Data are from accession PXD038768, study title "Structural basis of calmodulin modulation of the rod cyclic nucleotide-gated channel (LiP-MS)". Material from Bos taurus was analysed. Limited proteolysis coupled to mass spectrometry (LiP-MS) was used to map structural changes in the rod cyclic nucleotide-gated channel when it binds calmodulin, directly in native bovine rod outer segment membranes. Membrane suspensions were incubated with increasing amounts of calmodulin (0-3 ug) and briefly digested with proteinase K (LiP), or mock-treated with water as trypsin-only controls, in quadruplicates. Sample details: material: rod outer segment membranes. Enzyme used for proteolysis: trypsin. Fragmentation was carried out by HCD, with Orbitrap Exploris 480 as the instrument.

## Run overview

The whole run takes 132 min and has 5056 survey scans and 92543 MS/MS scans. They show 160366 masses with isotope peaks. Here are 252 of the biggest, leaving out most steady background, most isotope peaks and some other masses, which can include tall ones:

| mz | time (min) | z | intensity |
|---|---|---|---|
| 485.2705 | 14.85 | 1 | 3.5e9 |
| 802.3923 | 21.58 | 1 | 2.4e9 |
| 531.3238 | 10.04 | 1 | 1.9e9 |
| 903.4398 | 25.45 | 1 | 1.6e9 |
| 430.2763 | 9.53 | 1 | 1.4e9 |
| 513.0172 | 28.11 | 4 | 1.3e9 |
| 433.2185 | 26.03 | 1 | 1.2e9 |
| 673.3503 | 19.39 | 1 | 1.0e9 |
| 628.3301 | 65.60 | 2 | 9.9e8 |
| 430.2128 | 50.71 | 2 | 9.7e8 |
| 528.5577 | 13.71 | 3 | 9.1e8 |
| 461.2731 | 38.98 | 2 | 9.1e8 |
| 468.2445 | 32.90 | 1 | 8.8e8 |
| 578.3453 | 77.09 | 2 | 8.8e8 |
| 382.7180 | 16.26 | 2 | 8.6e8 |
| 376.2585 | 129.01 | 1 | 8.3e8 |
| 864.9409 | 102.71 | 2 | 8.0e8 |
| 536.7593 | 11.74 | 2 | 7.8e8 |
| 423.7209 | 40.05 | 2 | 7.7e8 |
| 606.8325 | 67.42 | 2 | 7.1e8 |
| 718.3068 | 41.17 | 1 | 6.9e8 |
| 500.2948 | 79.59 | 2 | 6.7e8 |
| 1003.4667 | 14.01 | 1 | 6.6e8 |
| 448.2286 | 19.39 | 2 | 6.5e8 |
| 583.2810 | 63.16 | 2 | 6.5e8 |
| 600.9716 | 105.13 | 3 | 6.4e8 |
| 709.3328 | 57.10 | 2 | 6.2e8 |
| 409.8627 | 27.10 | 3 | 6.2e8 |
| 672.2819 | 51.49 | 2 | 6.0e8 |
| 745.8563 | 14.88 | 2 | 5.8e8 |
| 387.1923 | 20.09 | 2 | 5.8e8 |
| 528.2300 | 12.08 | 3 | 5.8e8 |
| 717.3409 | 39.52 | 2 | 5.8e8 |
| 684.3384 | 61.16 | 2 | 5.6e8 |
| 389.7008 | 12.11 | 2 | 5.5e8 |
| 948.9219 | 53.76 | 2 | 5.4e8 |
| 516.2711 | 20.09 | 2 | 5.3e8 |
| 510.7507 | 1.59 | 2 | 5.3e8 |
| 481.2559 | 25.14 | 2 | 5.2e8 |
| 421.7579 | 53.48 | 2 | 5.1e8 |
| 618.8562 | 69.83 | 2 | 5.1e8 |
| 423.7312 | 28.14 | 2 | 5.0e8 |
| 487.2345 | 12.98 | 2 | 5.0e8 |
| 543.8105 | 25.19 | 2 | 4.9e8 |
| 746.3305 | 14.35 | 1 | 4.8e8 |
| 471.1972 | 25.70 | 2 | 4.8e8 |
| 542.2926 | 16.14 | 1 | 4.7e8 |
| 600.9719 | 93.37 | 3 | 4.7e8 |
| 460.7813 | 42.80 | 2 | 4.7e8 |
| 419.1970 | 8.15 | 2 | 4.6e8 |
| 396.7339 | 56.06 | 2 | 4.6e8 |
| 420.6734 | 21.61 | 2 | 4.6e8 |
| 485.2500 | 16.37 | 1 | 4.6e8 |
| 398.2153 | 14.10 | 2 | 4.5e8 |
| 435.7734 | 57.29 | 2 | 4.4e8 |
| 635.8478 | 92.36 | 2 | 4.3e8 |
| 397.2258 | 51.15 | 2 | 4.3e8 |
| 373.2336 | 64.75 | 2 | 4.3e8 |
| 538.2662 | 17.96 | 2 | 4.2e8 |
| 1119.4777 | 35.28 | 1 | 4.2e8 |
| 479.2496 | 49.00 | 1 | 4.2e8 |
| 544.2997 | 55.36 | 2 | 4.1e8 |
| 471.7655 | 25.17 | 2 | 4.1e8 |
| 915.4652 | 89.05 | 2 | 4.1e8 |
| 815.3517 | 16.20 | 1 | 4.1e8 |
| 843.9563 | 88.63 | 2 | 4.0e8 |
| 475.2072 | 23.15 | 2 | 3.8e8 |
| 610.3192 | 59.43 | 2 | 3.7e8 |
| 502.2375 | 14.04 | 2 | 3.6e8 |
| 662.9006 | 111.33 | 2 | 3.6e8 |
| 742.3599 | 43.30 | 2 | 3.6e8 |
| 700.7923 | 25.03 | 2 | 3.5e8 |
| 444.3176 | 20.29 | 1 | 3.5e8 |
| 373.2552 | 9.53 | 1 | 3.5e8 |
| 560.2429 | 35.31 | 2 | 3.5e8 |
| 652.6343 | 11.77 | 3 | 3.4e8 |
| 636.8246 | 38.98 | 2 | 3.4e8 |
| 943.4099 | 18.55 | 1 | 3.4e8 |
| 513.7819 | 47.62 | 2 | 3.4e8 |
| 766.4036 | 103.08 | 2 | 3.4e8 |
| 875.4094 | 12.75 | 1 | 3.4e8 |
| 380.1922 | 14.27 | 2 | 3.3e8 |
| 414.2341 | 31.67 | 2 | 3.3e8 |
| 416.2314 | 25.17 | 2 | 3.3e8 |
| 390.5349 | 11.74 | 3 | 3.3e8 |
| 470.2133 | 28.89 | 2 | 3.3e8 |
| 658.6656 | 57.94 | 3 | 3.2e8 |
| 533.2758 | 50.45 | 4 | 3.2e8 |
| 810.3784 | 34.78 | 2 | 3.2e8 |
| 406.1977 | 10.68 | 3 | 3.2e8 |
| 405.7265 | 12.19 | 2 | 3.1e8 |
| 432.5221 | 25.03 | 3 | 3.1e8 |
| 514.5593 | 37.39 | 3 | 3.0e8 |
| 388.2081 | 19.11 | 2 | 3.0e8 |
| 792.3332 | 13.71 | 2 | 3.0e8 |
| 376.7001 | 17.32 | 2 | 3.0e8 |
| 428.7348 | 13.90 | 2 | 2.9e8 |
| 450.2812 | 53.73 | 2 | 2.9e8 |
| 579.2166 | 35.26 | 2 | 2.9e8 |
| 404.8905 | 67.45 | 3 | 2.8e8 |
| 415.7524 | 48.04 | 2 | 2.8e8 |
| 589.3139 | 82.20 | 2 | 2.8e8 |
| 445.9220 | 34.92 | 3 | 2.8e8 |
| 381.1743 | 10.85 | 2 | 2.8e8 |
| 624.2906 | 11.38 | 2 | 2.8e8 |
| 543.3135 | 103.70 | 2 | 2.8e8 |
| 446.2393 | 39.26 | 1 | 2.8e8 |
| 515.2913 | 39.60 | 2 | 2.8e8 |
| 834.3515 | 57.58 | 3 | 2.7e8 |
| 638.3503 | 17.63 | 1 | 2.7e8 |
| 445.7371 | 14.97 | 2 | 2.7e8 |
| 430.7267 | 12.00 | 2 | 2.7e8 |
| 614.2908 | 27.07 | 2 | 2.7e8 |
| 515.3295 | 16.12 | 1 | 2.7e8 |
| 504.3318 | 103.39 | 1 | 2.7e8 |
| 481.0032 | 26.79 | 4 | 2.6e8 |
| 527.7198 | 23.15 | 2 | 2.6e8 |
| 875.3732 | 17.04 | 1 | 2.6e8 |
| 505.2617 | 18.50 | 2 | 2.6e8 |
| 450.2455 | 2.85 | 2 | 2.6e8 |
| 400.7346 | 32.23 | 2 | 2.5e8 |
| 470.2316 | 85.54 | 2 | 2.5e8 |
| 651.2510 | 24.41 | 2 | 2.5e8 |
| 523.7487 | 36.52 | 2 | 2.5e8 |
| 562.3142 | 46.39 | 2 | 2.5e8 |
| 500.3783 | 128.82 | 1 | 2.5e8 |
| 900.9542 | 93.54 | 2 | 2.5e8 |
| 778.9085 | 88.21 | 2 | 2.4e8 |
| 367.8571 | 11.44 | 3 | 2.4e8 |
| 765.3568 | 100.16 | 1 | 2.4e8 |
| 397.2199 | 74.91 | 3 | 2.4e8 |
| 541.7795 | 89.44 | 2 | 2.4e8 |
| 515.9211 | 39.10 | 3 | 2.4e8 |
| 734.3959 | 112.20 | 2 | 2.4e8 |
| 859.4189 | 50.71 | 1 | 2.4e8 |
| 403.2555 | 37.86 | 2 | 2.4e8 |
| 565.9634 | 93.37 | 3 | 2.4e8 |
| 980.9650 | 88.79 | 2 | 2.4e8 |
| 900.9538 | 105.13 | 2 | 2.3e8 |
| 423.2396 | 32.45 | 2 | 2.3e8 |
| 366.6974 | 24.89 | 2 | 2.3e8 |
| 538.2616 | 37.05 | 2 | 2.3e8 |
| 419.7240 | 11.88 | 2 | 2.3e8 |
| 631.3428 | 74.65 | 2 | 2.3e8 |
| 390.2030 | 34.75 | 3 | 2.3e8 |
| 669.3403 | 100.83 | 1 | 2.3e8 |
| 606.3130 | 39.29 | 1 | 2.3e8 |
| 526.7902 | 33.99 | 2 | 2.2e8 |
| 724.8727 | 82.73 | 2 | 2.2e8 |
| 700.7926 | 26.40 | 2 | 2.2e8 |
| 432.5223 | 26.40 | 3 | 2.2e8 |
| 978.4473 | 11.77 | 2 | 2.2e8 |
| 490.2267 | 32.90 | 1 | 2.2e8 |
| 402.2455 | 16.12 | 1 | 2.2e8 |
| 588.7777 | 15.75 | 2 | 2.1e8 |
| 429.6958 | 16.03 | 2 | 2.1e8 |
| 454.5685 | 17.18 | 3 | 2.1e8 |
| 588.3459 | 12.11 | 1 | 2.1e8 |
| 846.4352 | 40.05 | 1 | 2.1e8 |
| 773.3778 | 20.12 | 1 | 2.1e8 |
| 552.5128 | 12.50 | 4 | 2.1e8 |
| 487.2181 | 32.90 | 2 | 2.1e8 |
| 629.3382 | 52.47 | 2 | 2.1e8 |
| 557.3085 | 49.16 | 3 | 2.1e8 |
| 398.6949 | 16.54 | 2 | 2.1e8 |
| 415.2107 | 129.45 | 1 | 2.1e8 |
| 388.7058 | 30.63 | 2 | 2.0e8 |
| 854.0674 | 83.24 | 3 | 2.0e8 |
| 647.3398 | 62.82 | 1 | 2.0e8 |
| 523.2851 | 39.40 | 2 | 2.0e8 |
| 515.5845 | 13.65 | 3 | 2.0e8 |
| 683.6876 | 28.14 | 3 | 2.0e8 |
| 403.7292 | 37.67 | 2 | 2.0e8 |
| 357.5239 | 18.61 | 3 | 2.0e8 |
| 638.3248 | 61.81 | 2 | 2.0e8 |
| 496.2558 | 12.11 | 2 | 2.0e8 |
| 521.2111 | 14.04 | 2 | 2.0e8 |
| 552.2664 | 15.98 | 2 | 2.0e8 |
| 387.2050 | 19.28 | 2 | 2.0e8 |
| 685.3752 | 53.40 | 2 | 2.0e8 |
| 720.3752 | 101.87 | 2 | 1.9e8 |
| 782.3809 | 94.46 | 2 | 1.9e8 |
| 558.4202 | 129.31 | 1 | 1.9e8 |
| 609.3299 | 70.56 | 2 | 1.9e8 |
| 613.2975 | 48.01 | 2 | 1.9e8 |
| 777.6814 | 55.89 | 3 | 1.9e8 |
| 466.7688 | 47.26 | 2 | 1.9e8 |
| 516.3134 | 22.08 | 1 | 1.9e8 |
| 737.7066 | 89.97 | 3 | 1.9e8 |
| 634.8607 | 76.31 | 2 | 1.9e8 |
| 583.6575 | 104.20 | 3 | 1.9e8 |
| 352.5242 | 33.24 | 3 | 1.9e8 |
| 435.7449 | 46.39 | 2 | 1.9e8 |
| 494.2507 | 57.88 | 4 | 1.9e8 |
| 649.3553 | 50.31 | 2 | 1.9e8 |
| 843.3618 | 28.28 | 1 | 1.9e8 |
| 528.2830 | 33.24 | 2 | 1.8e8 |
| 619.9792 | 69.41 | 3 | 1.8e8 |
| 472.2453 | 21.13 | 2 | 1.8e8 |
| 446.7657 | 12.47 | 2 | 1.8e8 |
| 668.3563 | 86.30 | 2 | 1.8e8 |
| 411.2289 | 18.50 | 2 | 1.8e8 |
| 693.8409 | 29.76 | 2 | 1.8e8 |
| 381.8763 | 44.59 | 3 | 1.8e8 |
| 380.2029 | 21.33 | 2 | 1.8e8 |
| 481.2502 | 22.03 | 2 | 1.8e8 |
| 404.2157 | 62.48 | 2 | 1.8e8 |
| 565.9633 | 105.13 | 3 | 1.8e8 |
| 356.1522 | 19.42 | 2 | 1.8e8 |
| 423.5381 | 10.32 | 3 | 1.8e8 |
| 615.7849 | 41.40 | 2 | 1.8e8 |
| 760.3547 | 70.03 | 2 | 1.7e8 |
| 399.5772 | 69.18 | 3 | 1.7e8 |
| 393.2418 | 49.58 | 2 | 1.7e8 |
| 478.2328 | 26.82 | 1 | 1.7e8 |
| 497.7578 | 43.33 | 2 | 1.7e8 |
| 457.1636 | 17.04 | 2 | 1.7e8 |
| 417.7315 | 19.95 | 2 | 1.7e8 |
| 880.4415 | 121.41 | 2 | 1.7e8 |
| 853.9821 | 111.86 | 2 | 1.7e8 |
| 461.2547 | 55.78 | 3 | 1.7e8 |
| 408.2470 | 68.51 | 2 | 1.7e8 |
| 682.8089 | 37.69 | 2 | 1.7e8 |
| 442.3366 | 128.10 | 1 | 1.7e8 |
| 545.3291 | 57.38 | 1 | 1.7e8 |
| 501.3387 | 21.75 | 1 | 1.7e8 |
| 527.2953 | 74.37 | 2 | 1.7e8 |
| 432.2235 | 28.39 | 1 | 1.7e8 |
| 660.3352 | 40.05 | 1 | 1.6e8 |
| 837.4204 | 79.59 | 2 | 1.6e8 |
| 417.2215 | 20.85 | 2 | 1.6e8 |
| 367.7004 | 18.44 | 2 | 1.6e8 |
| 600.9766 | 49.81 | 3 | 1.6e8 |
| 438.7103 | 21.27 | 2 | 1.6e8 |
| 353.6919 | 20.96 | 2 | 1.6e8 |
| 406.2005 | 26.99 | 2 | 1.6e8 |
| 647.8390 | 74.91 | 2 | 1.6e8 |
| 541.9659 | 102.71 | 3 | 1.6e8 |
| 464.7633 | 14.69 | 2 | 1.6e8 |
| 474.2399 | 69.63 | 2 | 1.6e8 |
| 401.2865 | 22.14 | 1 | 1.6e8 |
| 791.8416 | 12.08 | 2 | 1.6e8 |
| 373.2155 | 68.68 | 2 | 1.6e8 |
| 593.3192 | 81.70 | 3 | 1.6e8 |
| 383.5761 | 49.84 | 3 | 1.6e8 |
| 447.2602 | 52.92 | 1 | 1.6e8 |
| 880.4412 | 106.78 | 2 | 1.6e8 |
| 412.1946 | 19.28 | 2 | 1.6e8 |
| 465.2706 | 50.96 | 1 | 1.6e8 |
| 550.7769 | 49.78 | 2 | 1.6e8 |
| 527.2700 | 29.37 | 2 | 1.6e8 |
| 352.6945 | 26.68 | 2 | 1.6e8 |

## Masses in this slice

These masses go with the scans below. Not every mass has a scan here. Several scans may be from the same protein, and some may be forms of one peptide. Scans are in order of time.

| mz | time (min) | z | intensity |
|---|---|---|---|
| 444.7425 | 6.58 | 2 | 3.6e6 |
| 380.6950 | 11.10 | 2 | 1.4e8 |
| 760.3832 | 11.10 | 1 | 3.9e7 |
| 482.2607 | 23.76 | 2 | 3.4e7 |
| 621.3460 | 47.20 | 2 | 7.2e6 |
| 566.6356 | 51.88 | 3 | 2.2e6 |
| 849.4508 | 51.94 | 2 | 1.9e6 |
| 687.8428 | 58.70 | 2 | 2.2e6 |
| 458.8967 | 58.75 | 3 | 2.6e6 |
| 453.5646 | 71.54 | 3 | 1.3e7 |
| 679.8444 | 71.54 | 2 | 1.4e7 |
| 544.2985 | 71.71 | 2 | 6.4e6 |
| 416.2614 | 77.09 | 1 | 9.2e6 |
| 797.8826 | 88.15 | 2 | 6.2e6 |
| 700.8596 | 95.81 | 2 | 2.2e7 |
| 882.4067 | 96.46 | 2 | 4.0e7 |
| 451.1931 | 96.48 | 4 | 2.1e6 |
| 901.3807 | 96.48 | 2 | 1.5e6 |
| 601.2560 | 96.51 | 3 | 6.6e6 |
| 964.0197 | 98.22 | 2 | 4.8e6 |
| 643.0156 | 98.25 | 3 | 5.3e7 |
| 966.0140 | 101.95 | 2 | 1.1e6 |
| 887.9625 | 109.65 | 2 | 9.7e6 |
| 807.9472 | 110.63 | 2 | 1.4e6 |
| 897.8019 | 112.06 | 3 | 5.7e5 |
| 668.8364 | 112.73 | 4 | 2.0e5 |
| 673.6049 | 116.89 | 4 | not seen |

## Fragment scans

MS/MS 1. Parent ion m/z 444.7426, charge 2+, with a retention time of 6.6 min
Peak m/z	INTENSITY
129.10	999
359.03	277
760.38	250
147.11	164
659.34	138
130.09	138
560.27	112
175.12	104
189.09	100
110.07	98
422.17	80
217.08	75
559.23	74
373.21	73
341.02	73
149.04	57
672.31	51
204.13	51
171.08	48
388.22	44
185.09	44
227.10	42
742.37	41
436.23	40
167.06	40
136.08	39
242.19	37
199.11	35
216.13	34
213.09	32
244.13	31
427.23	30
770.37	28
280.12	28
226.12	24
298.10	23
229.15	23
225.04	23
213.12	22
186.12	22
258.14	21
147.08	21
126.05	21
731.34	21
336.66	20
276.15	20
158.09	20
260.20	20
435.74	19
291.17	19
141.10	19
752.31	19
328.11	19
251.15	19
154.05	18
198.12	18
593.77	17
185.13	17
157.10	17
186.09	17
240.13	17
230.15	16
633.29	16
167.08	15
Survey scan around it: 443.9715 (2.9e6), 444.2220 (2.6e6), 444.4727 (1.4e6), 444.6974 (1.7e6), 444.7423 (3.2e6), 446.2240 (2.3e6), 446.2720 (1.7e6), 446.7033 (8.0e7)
Rank 1: KTVDGPSGK [near certain]
Peak identities:
mz,ion
129.10,y1-H2O
130.09,y1-NH3
147.11,y1
186.12,y2-H2O
204.13,y2
213.12,b2-NH3
230.15,b2
291.17,y3
388.22,y4
435.74,prec-H2O²⁺
436.23,prec-NH3²⁺
560.27,y6
659.34,y7
742.37,b8
760.38,y8

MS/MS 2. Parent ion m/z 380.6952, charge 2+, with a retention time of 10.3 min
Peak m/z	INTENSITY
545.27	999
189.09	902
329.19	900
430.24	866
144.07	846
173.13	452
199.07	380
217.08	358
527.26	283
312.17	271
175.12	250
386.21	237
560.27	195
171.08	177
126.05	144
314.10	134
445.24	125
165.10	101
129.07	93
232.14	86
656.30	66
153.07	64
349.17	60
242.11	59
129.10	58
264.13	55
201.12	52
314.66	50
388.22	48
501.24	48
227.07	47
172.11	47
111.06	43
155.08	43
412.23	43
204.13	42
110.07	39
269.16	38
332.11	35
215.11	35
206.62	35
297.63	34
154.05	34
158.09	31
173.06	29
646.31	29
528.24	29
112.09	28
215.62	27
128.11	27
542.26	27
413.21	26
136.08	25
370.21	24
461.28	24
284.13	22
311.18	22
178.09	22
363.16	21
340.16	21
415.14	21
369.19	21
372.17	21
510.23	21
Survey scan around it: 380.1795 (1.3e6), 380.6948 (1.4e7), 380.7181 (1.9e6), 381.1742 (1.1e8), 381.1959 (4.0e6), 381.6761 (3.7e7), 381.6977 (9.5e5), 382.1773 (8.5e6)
Relative to scan 1, this peptide measures about 128.09 Da lighter. Recurring here: scan 1's y2, y4 and y6.
Rank 1: TVDGPSGK [very likely]
Peak identities:
mz,ion
129.10,y1-H2O
173.13,a2
201.12,b2
204.13,y2
370.21,y4-H2O
388.22,y4
445.24,y5
542.26,y6-H2O
560.27,y6

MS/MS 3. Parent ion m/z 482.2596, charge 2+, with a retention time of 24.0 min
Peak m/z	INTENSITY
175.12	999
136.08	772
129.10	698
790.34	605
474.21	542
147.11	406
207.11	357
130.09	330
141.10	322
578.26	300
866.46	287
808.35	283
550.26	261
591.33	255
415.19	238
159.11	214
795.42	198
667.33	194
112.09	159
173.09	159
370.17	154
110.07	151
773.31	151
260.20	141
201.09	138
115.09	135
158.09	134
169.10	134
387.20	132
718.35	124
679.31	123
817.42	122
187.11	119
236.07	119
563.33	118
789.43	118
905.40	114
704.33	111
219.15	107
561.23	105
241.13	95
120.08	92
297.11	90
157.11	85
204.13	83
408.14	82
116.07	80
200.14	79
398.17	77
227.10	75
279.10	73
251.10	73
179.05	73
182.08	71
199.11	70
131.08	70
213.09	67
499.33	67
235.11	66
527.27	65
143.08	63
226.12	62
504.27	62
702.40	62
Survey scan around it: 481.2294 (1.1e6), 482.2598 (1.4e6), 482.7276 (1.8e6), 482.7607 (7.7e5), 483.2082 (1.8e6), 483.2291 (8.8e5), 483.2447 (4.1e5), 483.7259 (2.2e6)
Rank 1: PAKYDEIK [near certain]
Peak identities:
mz,ion
129.10,y1-H2O
130.09,y1-NH3
136.08,Imm-Y
141.10,a2
147.11,y1
169.10,b2
260.20,y2
408.14,int YDE
504.27,y4
667.33,y5
704.33,b6
795.42,y6
866.46,y7

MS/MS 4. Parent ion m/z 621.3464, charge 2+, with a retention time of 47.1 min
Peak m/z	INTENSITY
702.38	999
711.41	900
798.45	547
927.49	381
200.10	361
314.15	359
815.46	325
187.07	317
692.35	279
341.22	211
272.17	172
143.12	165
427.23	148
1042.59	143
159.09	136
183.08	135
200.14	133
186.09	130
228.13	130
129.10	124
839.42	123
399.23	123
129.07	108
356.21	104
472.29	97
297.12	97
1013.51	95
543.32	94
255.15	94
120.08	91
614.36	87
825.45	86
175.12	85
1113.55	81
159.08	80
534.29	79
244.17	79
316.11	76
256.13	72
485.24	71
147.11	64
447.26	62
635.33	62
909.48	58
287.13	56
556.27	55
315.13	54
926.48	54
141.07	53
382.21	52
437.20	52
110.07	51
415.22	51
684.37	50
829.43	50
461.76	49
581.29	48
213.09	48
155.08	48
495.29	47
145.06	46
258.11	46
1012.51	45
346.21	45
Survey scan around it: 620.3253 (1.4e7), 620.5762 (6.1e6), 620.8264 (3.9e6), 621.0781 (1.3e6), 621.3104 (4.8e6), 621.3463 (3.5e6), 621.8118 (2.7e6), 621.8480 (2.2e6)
Rank 1: AQNIIPASTGAAK [near certain]
Peak identities:
mz,ion
129.10,y1-H2O
147.11,y1
183.08,b2-NH3
200.10,b2
200.14,y2-H2O
256.13,int PAS
297.12,b3-NH3
314.15,b3
341.22,int NII
346.21,y4
399.23,a4
427.23,b4
447.26,y5
485.24,int PASTGA
534.29,y6
684.37,y8-H2O
702.38,y8
815.46,y9
1042.59,y11

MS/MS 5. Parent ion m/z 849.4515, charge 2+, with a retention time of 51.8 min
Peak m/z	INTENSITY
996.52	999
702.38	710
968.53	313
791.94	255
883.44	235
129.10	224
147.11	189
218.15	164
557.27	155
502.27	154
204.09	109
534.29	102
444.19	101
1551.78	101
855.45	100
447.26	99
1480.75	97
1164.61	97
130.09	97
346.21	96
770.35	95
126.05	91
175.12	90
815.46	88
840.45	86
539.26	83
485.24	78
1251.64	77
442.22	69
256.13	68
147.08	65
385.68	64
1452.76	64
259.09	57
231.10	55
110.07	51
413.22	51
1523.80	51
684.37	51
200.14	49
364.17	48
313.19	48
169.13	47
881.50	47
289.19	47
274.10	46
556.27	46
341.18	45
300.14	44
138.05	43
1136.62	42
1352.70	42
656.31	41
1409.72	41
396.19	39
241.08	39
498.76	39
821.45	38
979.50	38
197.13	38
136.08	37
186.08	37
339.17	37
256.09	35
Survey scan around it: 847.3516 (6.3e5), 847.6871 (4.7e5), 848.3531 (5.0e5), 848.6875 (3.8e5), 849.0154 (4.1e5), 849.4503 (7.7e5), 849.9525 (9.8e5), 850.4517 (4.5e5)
Relative to scan 4, the neutral mass is about 456.21 Da heavier. Recurring here: that scan's y1, y4, y5, y6, y8 and y9. Shifted by that mass: that scan's b2 to 656.31 (b7 here), b3 to 770.35 (b8 here), b4 to 883.44 (b9 here).
Rank 1: DGRGAAQNIIPASTGAAK [near certain]
Peak identities:
mz,ion
129.10,y1-H2O
130.09,y1-NH3
147.11,y1
200.14,y2-H2O
218.15,y2
256.13,int PAS
289.19,y3
346.21,y4
442.22,b9²⁺
447.26,y5
485.24,int PASTGA
498.76,b10²⁺
534.29,y6
656.31,b7
684.37,y8-H2O
702.38,y8
770.35,b8
791.94,y17²⁺
815.46,y9
840.45,prec-H2O²⁺
855.45,a9
883.44,b9
968.53,a10
979.50,b10-NH3
996.52,b10
1136.62,a12
1164.61,b12
1251.64,b13
1352.70,b14
1409.72,b15
1452.76,a16
1480.75,b16
1523.80,a17
1551.78,b17

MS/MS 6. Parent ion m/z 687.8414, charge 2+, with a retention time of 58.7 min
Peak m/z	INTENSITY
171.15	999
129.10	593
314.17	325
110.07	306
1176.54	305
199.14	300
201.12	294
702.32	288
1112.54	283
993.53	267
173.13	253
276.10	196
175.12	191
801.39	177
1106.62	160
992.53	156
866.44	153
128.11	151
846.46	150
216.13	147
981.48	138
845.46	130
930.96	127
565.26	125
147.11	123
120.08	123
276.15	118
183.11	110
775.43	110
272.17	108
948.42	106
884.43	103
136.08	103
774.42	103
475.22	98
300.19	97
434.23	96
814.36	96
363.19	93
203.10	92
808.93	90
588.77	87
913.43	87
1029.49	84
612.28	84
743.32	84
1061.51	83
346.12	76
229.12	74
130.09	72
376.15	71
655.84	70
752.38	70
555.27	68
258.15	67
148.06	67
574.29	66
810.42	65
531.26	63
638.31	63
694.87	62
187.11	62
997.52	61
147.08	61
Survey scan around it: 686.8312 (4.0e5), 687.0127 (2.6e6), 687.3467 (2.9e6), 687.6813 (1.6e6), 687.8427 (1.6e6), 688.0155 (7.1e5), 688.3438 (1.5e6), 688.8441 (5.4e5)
Rank 1: VVDLM(+15.99)VHMASKE [near certain]
Peak identities:
mz,ion
110.07,Imm-H
148.06,y1
171.15,a2
199.14,b2
258.15,y2-H2O
276.15,y2
314.17,b3
363.19,y3
376.15,int DLM(+15.99)
434.23,y4
475.22,int VDLM(+15.99)
531.26,y9²⁺
565.26,y5
574.29,b5
588.77,y10²⁺
638.31,y11²⁺
655.84,prec-CH4SO²⁺
702.32,y6
801.39,y7
810.42,b7
884.43,y8-CH4SO
997.52,y9-CH4SO
1061.51,y9
1112.54,y10-CH4SO
1176.54,y10

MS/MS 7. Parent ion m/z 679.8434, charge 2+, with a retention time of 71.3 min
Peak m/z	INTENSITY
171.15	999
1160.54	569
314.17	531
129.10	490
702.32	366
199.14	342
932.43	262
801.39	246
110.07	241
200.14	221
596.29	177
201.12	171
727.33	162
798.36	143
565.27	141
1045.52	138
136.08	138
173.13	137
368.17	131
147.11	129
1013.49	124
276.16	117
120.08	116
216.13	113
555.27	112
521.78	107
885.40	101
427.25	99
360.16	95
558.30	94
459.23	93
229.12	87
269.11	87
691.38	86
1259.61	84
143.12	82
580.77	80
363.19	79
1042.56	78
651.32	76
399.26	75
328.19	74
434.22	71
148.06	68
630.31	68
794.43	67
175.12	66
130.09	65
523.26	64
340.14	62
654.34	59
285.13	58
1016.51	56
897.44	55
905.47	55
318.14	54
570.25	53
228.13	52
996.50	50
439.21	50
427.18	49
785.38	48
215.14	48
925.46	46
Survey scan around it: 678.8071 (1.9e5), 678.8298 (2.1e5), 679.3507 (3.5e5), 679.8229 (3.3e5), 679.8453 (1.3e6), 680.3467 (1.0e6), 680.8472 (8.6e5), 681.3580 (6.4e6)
Compared with scan 6, this peptide measures about 16.00 Da lighter. Shared peaks include scan 6's b3, y1, y2, y3, y4, y5, y6 and y7. Moved by the same mass, divided by the ion's charge: that scan's b5 to 558.30, b7 to 794.43, y9 to 1045.52, y9²⁺ to 523.26, y10 to 1160.54.
Rank 1: VVDLMVHMASKE [near certain]
Peak identities:
mz,ion
110.07,Imm-H
148.06,y1
171.15,a2
199.14,b2
201.12,int DL-CO
216.13,int SK
229.12,int DL
269.11,int HM
276.16,y2
314.17,b3
328.19,int VDL
340.14,int HMA
360.16,int DLM
363.19,y3
368.17,int MVH
399.26,a4
427.18,int HMAS
427.25,b4
434.22,y4
439.21,int VHMA
459.23,int VDLM
523.26,y9²⁺
558.30,b5
565.27,y5
580.77,y10²⁺
630.31,y11²⁺
702.32,y6
794.43,b7
801.39,y7
925.46,b8
932.43,y8
996.50,b9
1045.52,y9
1160.54,y10
1259.61,y11

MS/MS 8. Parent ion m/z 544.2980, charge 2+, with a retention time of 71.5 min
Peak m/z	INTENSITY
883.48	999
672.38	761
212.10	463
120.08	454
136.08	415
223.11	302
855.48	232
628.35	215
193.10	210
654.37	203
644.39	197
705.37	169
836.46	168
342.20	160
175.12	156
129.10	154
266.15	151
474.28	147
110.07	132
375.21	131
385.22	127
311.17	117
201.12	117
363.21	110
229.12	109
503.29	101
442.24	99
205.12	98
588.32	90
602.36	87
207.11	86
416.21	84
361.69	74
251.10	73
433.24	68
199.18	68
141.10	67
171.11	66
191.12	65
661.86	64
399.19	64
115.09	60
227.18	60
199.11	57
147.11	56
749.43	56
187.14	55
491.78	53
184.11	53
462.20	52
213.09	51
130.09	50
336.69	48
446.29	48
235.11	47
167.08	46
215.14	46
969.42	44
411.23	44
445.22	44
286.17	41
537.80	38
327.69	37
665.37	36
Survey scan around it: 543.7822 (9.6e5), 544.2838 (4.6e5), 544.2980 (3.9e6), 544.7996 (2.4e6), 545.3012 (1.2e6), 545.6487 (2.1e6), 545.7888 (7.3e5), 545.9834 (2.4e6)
Rank 1: AFRVPTPNVS [near certain]
Peak identities:
mz,ion
120.08,Imm-F
191.12,a2
205.12,y2
286.17,b5²⁺
311.17,int PNV
327.69,b6-H2O²⁺
336.69,b6²⁺
375.21,b3
385.22,b7²⁺
399.19,y4-NH3
416.21,y4
433.24,b8-H2O²⁺
442.24,b8²⁺
446.29,a4
474.28,b4
491.78,b9²⁺
644.39,a6
654.37,b6-H2O
672.38,b6
855.48,a8
883.48,b8

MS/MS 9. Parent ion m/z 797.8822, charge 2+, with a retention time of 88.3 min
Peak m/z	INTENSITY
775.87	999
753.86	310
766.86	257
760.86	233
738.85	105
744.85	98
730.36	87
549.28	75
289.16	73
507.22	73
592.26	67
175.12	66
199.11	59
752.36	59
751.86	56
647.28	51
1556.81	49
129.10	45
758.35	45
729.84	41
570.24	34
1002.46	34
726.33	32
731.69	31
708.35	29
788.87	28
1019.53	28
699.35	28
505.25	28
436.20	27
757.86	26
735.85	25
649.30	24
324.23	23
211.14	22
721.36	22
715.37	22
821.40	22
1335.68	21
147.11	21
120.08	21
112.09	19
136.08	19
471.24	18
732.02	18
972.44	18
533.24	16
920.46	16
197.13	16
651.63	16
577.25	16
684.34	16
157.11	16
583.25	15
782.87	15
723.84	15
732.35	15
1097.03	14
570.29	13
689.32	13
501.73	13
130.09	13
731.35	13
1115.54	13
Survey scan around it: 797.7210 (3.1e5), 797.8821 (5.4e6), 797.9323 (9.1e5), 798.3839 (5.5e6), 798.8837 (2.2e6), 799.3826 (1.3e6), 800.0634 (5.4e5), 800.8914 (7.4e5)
Rank 1: VPTPNVSVVDLTC(+57.02)R, carrying a calcium ion in place of two protons (+37.947 Da) at an undetermined site [toss-up]
Peak identities:
mz,ion
112.09,Imm-R-NH3
157.11,y1-H2O
175.12,y1
197.13,b2
436.20,y3
549.28,y4
592.26,y10-NH3²⁺
649.30,y11²⁺
788.87,prec-H2O²⁺

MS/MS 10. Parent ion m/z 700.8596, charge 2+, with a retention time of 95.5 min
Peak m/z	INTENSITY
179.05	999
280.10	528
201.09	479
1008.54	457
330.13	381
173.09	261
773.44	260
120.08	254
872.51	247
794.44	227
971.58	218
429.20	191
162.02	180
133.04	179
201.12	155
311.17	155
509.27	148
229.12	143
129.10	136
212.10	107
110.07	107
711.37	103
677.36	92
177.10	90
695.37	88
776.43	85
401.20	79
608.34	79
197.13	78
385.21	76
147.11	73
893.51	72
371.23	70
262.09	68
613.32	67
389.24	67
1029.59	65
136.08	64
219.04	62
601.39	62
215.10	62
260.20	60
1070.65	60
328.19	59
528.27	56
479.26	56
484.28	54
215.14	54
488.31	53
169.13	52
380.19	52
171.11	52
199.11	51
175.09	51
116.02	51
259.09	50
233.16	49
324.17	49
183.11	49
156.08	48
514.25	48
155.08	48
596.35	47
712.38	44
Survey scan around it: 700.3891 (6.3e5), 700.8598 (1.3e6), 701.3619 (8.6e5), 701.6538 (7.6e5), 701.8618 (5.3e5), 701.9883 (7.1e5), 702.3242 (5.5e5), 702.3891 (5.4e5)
Rank 1: VPTPNVSVVDLTC(+57.02) [near certain]
Peak identities:
mz,ion
133.04,Imm-C(cam)
169.13,a2
179.05,y1
197.13,b2
262.09,y2-H2O
280.10,y2
311.17,int PNV
328.19,int VDL
401.20,int SVVD
509.27,b5
608.34,b6
677.36,b7-H2O
695.37,b7
776.43,b8-H2O
794.44,b8
893.51,b9
1008.54,b10

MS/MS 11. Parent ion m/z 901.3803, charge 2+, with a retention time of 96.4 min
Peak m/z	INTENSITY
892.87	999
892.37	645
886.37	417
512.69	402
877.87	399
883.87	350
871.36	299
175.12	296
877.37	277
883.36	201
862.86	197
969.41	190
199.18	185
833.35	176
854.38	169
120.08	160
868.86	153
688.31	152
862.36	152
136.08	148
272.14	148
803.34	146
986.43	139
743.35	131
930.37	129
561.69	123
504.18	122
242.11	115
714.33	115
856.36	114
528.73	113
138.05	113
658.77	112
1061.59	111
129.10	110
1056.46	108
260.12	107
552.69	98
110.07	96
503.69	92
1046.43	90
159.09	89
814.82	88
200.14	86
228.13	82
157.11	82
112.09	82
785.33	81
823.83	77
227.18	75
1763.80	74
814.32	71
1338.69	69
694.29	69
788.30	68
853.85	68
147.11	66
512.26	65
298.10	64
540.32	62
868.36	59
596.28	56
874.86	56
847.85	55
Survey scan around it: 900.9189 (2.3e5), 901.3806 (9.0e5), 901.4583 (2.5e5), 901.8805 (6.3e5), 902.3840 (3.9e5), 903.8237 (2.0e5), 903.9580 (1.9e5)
Rank 1: LISWYDNEFGYSNR with a calcium ion in place of two protons (+37.947 Da); the site is not settled [toss-up]
Peak identities:
mz,ion
112.09,Imm-R-NH3
120.08,Imm-F
136.08,Imm-Y
157.11,y1-H2O
159.09,Imm-W
175.12,y1
199.18,a2
227.18,b2
272.14,y2-NH3
561.69,y9-NH3²⁺
596.28,y5
743.35,y6
788.30,y12²⁺
854.38,y7-H2O
892.37,prec-H2O²⁺
892.87,prec-NH3²⁺
930.37,b7
969.41,y8-NH3
986.43,y8

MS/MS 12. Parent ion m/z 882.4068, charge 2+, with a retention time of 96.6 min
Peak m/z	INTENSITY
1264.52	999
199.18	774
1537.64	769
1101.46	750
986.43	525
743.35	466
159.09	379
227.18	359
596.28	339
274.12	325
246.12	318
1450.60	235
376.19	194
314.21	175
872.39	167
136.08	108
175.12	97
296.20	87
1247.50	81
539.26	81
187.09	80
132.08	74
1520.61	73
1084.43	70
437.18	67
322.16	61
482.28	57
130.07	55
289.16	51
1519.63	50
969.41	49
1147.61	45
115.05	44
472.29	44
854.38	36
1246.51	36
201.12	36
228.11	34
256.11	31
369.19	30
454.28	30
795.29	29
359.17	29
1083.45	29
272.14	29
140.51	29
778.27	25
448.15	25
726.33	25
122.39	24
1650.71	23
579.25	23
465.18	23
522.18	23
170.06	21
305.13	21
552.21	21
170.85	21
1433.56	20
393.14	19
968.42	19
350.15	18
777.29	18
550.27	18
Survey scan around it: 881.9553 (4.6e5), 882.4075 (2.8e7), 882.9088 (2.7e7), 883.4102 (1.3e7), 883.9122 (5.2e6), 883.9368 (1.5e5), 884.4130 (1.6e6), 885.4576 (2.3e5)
Rank 1: LISWYDNEFGYSNR [near certain]
Peak identities:
mz,ion
136.08,Imm-Y
159.09,Imm-W
175.12,y1
199.18,a2
201.12,int IS
227.18,b2
246.12,int SW-CO
256.11,int SW-H2O
272.14,y2-NH3
274.12,int SW
289.16,y2
296.20,b3-H2O
314.21,b3
322.16,int WY-CO
350.15,int WY
359.17,y3-NH3
376.19,y3
393.14,int YDN
437.18,int SWY
465.18,int WYD
482.28,b4-H2O
522.18,int YDNE
539.26,y4
550.27,int ISWY
552.21,int SWYD
579.25,y5-NH3
596.28,y5
743.35,y6
854.38,y7-H2O
872.39,y7
968.42,y8-H2O
969.41,y8-NH3
986.43,y8
1083.45,y9-H2O
1084.43,y9-NH3
1101.46,y9
1246.51,y10-H2O
1247.50,y10-NH3
1264.52,y10
1433.56,y11-NH3
1450.60,y11
1519.63,y12-H2O
1520.61,y12-NH3
1537.64,y12
1650.71,y13

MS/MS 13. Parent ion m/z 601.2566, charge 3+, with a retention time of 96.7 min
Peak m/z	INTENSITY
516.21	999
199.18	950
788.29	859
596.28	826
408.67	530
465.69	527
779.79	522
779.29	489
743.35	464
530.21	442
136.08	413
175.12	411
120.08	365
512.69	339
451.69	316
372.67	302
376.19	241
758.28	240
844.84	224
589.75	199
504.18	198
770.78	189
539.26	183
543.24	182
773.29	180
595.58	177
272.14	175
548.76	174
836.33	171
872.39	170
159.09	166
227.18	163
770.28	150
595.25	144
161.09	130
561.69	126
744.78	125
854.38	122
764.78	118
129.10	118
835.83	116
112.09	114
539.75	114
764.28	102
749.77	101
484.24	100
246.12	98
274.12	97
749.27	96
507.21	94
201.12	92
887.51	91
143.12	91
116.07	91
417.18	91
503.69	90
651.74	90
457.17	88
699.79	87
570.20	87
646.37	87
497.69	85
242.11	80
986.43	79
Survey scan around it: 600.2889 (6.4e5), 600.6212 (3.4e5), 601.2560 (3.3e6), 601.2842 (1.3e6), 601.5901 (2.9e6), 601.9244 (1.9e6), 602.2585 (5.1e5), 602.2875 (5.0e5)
Relative to scan 12, this peptide measures about 37.95 Da heavier. Shared peaks include scan 12's b2, y1, y3, y4, y5, y6, y7 and y8.
Rank 1: LISWYDNEFGYSNR plus a potassium ion in place of a proton (+37.956 Da), site not determined [very likely]
Peak identities:
mz,ion
112.09,Imm-R-NH3
120.08,Imm-F
136.08,Imm-Y
159.09,Imm-W
175.12,y1
199.18,a2
201.12,int IS
227.18,b2
246.12,int SW-CO
272.14,y2-NH3
274.12,int SW
376.19,y3
539.26,y4
561.69,y9-NH3²⁺
570.20,y9²⁺
595.25,prec-H2O³⁺
595.58,prec-NH3³⁺
596.28,y5
651.74,y10²⁺
743.35,y6
744.78,y11²⁺
779.29,y12-H2O²⁺
779.79,y12-NH3²⁺
788.29,y12²⁺
835.83,y13-H2O²⁺
836.33,y13-NH3²⁺
844.84,y13²⁺
854.38,y7-H2O
872.39,y7
986.43,y8

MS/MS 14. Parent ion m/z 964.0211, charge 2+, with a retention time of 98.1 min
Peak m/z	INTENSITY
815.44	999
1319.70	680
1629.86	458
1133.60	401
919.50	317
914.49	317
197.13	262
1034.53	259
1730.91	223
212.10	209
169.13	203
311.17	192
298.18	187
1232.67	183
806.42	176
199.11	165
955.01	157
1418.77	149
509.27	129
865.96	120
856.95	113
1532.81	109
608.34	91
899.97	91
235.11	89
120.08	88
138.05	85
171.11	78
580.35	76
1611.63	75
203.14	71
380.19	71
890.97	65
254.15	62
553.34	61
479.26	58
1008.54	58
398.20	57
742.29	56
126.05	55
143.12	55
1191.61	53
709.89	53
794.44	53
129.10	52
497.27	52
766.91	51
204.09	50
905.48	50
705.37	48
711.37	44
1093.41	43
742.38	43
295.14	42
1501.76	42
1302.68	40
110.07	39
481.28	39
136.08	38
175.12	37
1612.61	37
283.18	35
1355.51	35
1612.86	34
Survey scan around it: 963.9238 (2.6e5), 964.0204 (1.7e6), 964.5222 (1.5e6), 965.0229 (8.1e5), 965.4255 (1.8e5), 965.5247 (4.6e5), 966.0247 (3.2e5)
Compared with scan 10, this peptide measures about 526.32 Da heavier. The peaks in common include scan 10's b2, b5, b6, b8 and b10. Moved by the same mass: scan 10's y1 to 705.37 (y5 here), y2 to 806.42 (y6 here).
Rank 1: VPTPNVSVVDLTC(+57.02)RLEK [near certain]
Peak identities:
mz,ion
129.10,y1-H2O
169.13,a2
171.11,int PT-CO
197.13,b2
199.11,int PT
212.10,int PN
298.18,b3
311.17,int PNV
398.20,int PNVS
481.28,a5
497.27,int PNVSV
509.27,b5
580.35,a6
608.34,b6
705.37,y5
709.89,y12²⁺
766.91,y13²⁺
794.44,b8
806.42,y6
815.44,y14²⁺
856.95,y15-H2O²⁺
865.96,y15²⁺
890.97,b16²⁺
905.48,y16-H2O²⁺
914.49,y16²⁺
919.50,y7
955.01,prec-H2O²⁺
1008.54,b10
1034.53,y8
1133.60,y9
1232.67,y10
1302.68,y11-NH3
1319.70,y11
1418.77,y12
1532.81,y13
1629.86,y14
1730.91,y15

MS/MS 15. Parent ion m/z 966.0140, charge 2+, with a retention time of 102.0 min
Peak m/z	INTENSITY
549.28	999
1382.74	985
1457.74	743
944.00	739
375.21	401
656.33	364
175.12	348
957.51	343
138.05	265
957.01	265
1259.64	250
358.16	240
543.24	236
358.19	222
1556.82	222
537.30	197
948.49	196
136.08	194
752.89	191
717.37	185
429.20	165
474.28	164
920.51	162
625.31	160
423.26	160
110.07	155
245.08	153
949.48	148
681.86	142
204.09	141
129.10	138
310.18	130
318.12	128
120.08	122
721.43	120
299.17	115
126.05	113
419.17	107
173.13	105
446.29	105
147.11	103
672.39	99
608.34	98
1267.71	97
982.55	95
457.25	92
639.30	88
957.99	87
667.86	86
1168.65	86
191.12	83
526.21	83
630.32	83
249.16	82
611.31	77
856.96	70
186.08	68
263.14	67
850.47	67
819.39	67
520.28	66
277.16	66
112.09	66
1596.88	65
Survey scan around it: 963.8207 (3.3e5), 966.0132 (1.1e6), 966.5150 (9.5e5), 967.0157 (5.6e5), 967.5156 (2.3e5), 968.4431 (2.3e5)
Against scan 8, the neutral mass is about 843.43 Da heavier. The peaks in common include scan 8's b3, b4 and b6. Moved by the same mass: scan 8's y4 to 1259.64 (y11 here).
Rank 1: AFRVPTPNVSVVDLTC(+57.02)R [near certain]
Peak identities:
mz,ion
112.09,Imm-R-NH3
120.08,Imm-F
175.12,y1
191.12,a2
318.12,y2-NH3
358.19,b3-NH3
375.21,b3
419.17,y3-NH3
446.29,a4
457.25,b4-NH3
474.28,b4
549.28,y4
630.32,y11²⁺
672.39,b6
856.96,y15²⁺
949.48,y8
957.01,prec-H2O²⁺
957.51,prec-NH3²⁺
982.55,b9
1168.65,b11
1259.64,y11
1267.71,b12
1382.74,b13
1457.74,y13
1556.82,y14
1596.88,b15

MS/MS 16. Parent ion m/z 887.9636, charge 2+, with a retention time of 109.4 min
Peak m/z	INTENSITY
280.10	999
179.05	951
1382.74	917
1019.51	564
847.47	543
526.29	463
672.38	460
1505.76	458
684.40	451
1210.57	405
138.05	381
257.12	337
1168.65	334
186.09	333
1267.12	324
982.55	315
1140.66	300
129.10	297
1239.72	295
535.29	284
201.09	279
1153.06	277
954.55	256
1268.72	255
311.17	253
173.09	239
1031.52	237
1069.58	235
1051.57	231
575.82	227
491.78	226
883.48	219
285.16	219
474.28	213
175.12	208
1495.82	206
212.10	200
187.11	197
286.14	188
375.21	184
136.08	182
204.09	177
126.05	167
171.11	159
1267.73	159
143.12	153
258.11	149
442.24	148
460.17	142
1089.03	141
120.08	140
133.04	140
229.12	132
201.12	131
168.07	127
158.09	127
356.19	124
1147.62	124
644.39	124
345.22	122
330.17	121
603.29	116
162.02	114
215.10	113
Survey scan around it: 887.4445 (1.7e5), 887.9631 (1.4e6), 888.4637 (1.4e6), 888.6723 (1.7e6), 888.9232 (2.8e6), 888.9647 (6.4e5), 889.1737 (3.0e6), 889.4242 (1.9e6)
Against scan 15, the neutral mass is about 156.10 Da lighter. Shared peaks include that scan's b3, b4, b6, b9, b11 and b13.
Rank 1: AFRVPTPNVSVVDLTC(+57.02) [near certain]
Peak identities:
mz,ion
120.08,Imm-F
133.04,Imm-C(cam)
179.05,y1
280.10,y2
311.17,int PNV
330.17,int DLT
375.21,b3
442.24,b8²⁺
474.28,b4
491.78,b9²⁺
526.29,b10-H2O²⁺
535.29,b10²⁺
575.82,b11-H2O²⁺
644.39,a6
672.38,b6
883.48,b8
954.55,a9
982.55,b9
1051.57,b10-H2O
1069.58,b10
1140.66,a11
1168.65,b11
1382.74,b13
1495.82,b14

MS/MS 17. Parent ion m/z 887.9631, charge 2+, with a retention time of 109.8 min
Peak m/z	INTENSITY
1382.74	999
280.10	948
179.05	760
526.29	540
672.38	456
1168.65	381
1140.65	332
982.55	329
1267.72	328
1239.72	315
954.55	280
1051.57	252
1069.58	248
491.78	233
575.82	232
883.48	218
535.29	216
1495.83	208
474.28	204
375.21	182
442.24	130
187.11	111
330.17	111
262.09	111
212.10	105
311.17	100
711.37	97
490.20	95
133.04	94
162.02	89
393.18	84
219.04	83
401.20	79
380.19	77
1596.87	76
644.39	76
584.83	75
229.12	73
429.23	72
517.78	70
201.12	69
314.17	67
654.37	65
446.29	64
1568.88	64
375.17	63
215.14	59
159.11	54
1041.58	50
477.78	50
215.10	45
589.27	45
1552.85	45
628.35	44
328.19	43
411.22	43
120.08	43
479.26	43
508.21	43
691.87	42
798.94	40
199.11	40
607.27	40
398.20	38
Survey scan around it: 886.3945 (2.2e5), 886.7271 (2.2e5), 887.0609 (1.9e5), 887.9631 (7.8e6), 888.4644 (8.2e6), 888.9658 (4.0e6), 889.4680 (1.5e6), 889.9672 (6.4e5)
The same precursor as scan 16 and at about the same time. Recurring here: scan 16's b9²⁺, b10, b10²⁺, b11, b13, b14, y1 and y2.
Rank 1: AFRVPTPNVSVVDLTC(+57.02) [near certain]
Peak identities:
mz,ion
120.08,Imm-F
133.04,Imm-C(cam)
159.11,int VS-CO
179.05,y1
187.11,int VS
199.11,int PT
201.12,int DL-CO
212.10,int PN
215.10,int VD
215.14,int LT
229.12,int DL
262.09,y2-H2O
280.10,y2
311.17,int PNV
314.17,int VVD
328.19,int VDL
330.17,int DLT
375.17,y3-H2O
375.21,b3
393.18,y3
398.20,int PNVS
401.20,int SVVD
429.23,int VDLT
442.24,b8²⁺
446.29,a4
474.28,b4
490.20,y4-H2O
491.78,b9²⁺
508.21,y4
526.29,b10-H2O²⁺
535.29,b10²⁺
575.82,b11-H2O²⁺
584.83,b11²⁺
589.27,y5-H2O
607.27,y5
644.39,a6
654.37,b6-H2O
672.38,b6
691.87,b13²⁺
798.94,b15²⁺
883.48,b8
954.55,a9
982.55,b9
1041.58,a10
1051.57,b10-H2O
1069.58,b10
1140.65,a11
1168.65,b11
1239.72,a12
1267.72,b12
1382.74,b13
1495.83,b14
1568.88,a15
1596.87,b15

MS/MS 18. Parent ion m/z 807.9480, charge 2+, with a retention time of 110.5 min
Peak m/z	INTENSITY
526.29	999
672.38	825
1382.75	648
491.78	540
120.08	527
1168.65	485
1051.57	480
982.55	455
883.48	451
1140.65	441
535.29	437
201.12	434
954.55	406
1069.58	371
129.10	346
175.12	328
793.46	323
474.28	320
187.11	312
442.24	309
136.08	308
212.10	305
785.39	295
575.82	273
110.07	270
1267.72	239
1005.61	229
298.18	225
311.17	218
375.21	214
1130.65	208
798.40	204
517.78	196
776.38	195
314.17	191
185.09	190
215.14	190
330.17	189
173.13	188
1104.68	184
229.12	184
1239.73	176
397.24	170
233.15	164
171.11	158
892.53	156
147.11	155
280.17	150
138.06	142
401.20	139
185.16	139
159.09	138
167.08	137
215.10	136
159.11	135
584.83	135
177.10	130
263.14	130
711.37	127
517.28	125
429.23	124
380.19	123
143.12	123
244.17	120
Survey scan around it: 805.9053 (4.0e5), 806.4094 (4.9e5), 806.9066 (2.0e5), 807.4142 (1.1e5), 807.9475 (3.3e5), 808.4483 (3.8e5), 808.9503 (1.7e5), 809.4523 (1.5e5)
Relative to scan 17, the neutral mass is about 160.03 Da lighter. The peaks in common include that scan's b9, b9²⁺, b10, b10²⁺, b11, b11²⁺, b12 and b13. Shifted by that mass: scan 17's y3 to 233.15 (y2 here).
Rank 1: AFRVPTPNVSVVDLT [near certain]
Peak identities:
mz,ion
120.08,Imm-F
159.11,int VS-CO
187.11,int VS
201.12,int DL-CO
212.10,int PN
215.10,int VD
215.14,y2-H2O
229.12,int DL
233.15,y2
280.17,int VPT-H2O
298.18,int VPT
311.17,int PNV
314.17,int VVD
330.17,y3-H2O
375.21,b3
401.20,int SVVD
429.23,y4-H2O
442.24,b8²⁺
474.28,b4
491.78,b9²⁺
526.29,b10-H2O²⁺
535.29,b10²⁺
575.82,b11-H2O²⁺
584.83,b11²⁺
672.38,b6
883.48,b8
954.55,a9
982.55,b9
1051.57,b10-H2O
1069.58,b10
1140.65,a11
1168.65,b11
1239.73,a12
1267.72,b12
1382.75,b13

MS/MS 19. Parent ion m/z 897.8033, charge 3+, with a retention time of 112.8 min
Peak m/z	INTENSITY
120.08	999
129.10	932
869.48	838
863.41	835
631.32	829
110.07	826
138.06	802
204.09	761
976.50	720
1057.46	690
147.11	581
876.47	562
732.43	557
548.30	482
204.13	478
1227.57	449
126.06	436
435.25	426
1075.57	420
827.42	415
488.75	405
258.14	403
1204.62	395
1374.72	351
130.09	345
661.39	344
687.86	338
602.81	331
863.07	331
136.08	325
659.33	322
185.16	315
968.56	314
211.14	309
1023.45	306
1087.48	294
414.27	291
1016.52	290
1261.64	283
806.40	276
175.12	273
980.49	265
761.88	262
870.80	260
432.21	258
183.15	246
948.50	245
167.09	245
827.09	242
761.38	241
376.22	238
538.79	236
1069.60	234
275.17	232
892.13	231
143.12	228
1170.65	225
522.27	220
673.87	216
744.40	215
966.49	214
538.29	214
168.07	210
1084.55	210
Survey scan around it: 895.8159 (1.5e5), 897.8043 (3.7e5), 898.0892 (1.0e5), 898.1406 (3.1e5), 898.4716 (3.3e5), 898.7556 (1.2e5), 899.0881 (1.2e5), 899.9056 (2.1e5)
Rank 1: (+57.02)-VIHDHFGIVEGLM(+15.99)TTVHAITATQK [toss-up]; or VIH(+57.02)DHFGIVEGLM(+15.99)TTVHAITATQK [long shot]
The site of the modification is ambiguous.
Peak identities for the first candidate:
mz,ion
110.07,Imm-H
120.08,Imm-F
129.10,a1
130.09,y1-NH3
147.11,y1
258.14,y2-NH3
275.17,y2
376.22,y3
432.21,b7²⁺
435.25,y8²⁺
488.75,b8²⁺
522.27,b4
538.29,b9²⁺
538.79,b9²⁺ M+1
548.30,y5
602.81,b10²⁺
631.32,b11²⁺
659.33,b5
661.39,y6
687.86,b12²⁺
732.43,y7
744.40,y14²⁺
761.38,b13²⁺
761.88,b13²⁺ M+1
806.40,b6
863.41,b7
869.48,y8
876.47,prec-CH4SO³⁺
892.13,prec-NH3³⁺
968.56,y9
976.50,b8
980.49,b17²⁺
1069.60,y10
1075.57,b9
1170.65,y11
1204.62,b10
1261.64,b11
1374.72,b12

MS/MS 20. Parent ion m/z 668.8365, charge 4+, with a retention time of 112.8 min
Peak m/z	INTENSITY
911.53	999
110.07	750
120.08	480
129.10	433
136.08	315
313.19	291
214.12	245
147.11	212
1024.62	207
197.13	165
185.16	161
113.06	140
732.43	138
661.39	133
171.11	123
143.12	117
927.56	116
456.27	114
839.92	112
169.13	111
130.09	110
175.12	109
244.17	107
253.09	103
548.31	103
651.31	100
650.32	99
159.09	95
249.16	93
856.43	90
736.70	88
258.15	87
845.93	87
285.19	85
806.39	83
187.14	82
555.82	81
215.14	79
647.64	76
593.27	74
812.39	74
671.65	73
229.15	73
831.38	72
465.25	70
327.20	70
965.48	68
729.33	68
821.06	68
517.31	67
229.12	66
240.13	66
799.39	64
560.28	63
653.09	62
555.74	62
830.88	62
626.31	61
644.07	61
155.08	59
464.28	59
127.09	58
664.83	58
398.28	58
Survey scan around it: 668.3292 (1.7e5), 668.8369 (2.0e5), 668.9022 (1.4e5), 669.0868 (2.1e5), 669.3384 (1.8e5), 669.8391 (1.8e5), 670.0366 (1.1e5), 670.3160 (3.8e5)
Rank 1: VIHDHFGIVEGLM(+15.99)TTVHAITATQK with a potassium ion in place of a proton (+37.956 Da) (unlocalised) [toss-up]
Peak identities:
mz,ion
110.07,Imm-H
120.08,Imm-F
129.10,y1-H2O
130.09,y1-NH3
147.11,y1
185.16,a2
258.15,y2-NH3
465.25,b4
548.31,y5
593.27,b10²⁺
644.07,y23⁴⁺
647.64,b17³⁺
661.39,y6
732.43,y7
736.70,y20³⁺
806.39,b7

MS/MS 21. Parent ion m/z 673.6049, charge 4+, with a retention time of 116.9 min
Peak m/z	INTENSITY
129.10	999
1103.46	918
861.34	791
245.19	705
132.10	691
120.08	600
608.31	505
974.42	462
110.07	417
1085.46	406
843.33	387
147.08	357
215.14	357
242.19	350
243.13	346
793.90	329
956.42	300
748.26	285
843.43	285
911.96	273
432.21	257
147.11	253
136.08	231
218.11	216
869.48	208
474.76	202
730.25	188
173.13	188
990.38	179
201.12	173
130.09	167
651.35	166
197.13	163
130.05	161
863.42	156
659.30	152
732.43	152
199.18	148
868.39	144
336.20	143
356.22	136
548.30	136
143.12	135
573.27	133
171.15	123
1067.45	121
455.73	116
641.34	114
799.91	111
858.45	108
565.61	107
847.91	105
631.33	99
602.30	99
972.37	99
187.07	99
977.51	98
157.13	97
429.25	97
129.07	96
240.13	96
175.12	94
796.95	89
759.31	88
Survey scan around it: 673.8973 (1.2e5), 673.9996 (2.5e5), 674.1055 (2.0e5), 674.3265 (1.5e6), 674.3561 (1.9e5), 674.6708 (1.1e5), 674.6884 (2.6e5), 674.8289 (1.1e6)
Rank 1: VIH(+57.02)DHFGIVEGLM(+15.99)TTVHAITATQK [long shot]; or VIHDH(+57.02)FGIVEGLM(+15.99)TTVHAITATQK [long shot]
The site of the modification is ambiguous.
Peak identities for the first candidate:
mz,ion
110.07,Imm-H
120.08,Imm-F
129.10,y1-H2O
130.09,y1-NH3
147.11,y1
429.25,y4-H2O
432.21,b7²⁺
548.30,y5
608.31,b16³⁺
631.33,b11²⁺
732.43,y7
799.91,y15-H2O²⁺
858.45,y16²⁺
863.42,b7
869.48,y8
911.96,b16²⁺

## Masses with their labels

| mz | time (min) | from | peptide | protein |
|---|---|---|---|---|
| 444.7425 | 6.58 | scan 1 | KTVDGPSGK | GAPDH |
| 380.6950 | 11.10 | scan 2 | TVDGPSGK | GAPDH |
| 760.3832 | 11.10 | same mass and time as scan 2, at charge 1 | TVDGPSGK | GAPDH |
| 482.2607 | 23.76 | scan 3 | PAKYDEIK | GAPDH |
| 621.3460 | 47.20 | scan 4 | AQNIIPASTGAAK | GAPDH |
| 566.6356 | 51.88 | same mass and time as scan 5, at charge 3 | DGRGAAQNIIPASTGAAK | GAPDH |
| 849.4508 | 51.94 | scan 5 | DGRGAAQNIIPASTGAAK | GAPDH |
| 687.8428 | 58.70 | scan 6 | VVDLM(+15.99)VHMASKE | GAPDH |
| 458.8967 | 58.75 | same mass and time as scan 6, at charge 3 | VVDLM(+15.99)VHMASKE | GAPDH |
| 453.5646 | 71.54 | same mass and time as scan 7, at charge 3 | VVDLMVHMASKE | GAPDH |
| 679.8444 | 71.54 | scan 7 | VVDLMVHMASKE | GAPDH |
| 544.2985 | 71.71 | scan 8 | AFRVPTPNVS | GAPDH |
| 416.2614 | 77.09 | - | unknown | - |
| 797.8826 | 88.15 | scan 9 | VPTPNVSVVDLTC(+57.02)R with a calcium ion in place of two protons (+37.947 Da) (unlocalised) (only a guess) | GAPDH, if the peptide is right |
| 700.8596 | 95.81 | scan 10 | VPTPNVSVVDLTC(+57.02) | GAPDH |
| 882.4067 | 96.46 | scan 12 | LISWYDNEFGYSNR | GAPDH |
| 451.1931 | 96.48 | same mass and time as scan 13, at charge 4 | LISWYDNEFGYSNR and a potassium ion in place of a proton (+37.956 Da), position not fixed by the fragments | GAPDH |
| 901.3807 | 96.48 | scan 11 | LISWYDNEFGYSNR plus a calcium ion in place of two protons (+37.947 Da), site not determined (only a guess) | GAPDH, if the peptide is right |
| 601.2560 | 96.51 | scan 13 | LISWYDNEFGYSNR, carrying a potassium ion in place of a proton (+37.956 Da) at an undetermined site | GAPDH |
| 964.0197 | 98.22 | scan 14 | VPTPNVSVVDLTC(+57.02)RLEK | GAPDH |
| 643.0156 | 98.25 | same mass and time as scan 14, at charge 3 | VPTPNVSVVDLTC(+57.02)RLEK | GAPDH |
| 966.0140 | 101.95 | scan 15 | AFRVPTPNVSVVDLTC(+57.02)R | GAPDH |
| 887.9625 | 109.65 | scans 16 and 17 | AFRVPTPNVSVVDLTC(+57.02) | GAPDH |
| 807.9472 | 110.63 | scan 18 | AFRVPTPNVSVVDLT | GAPDH |
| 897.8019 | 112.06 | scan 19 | (+57.02)-VIHDHFGIVEGLM(+15.99)TTVHAITATQK (uncertain) | GAPDH, if the peptide is right |
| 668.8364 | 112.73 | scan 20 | VIHDHFGIVEGLM(+15.99)TTVHAITATQK + a potassium ion in place of a proton (+37.956 Da) (site open) (only a guess) | GAPDH, if the peptide is right |
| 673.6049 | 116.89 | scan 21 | VIH(+57.02)DHFGIVEGLM(+15.99)TTVHAITATQK (only a guess) | GAPDH, if the peptide is right |

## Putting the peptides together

- Scans 1, 2, 3, 4, 5, 6, 7, 8, 10, 12, 13, 14, 15, 16, 17 and 18: 13 peptides of Glyceraldehyde-3-phosphate dehydrogenase (GAPDH, P10096). These scans cover residues 184-192, 196-213, 230-257 and 308-333 of its 333 residues. Scans 9, 11, 19, 20 and 21 may belong here too.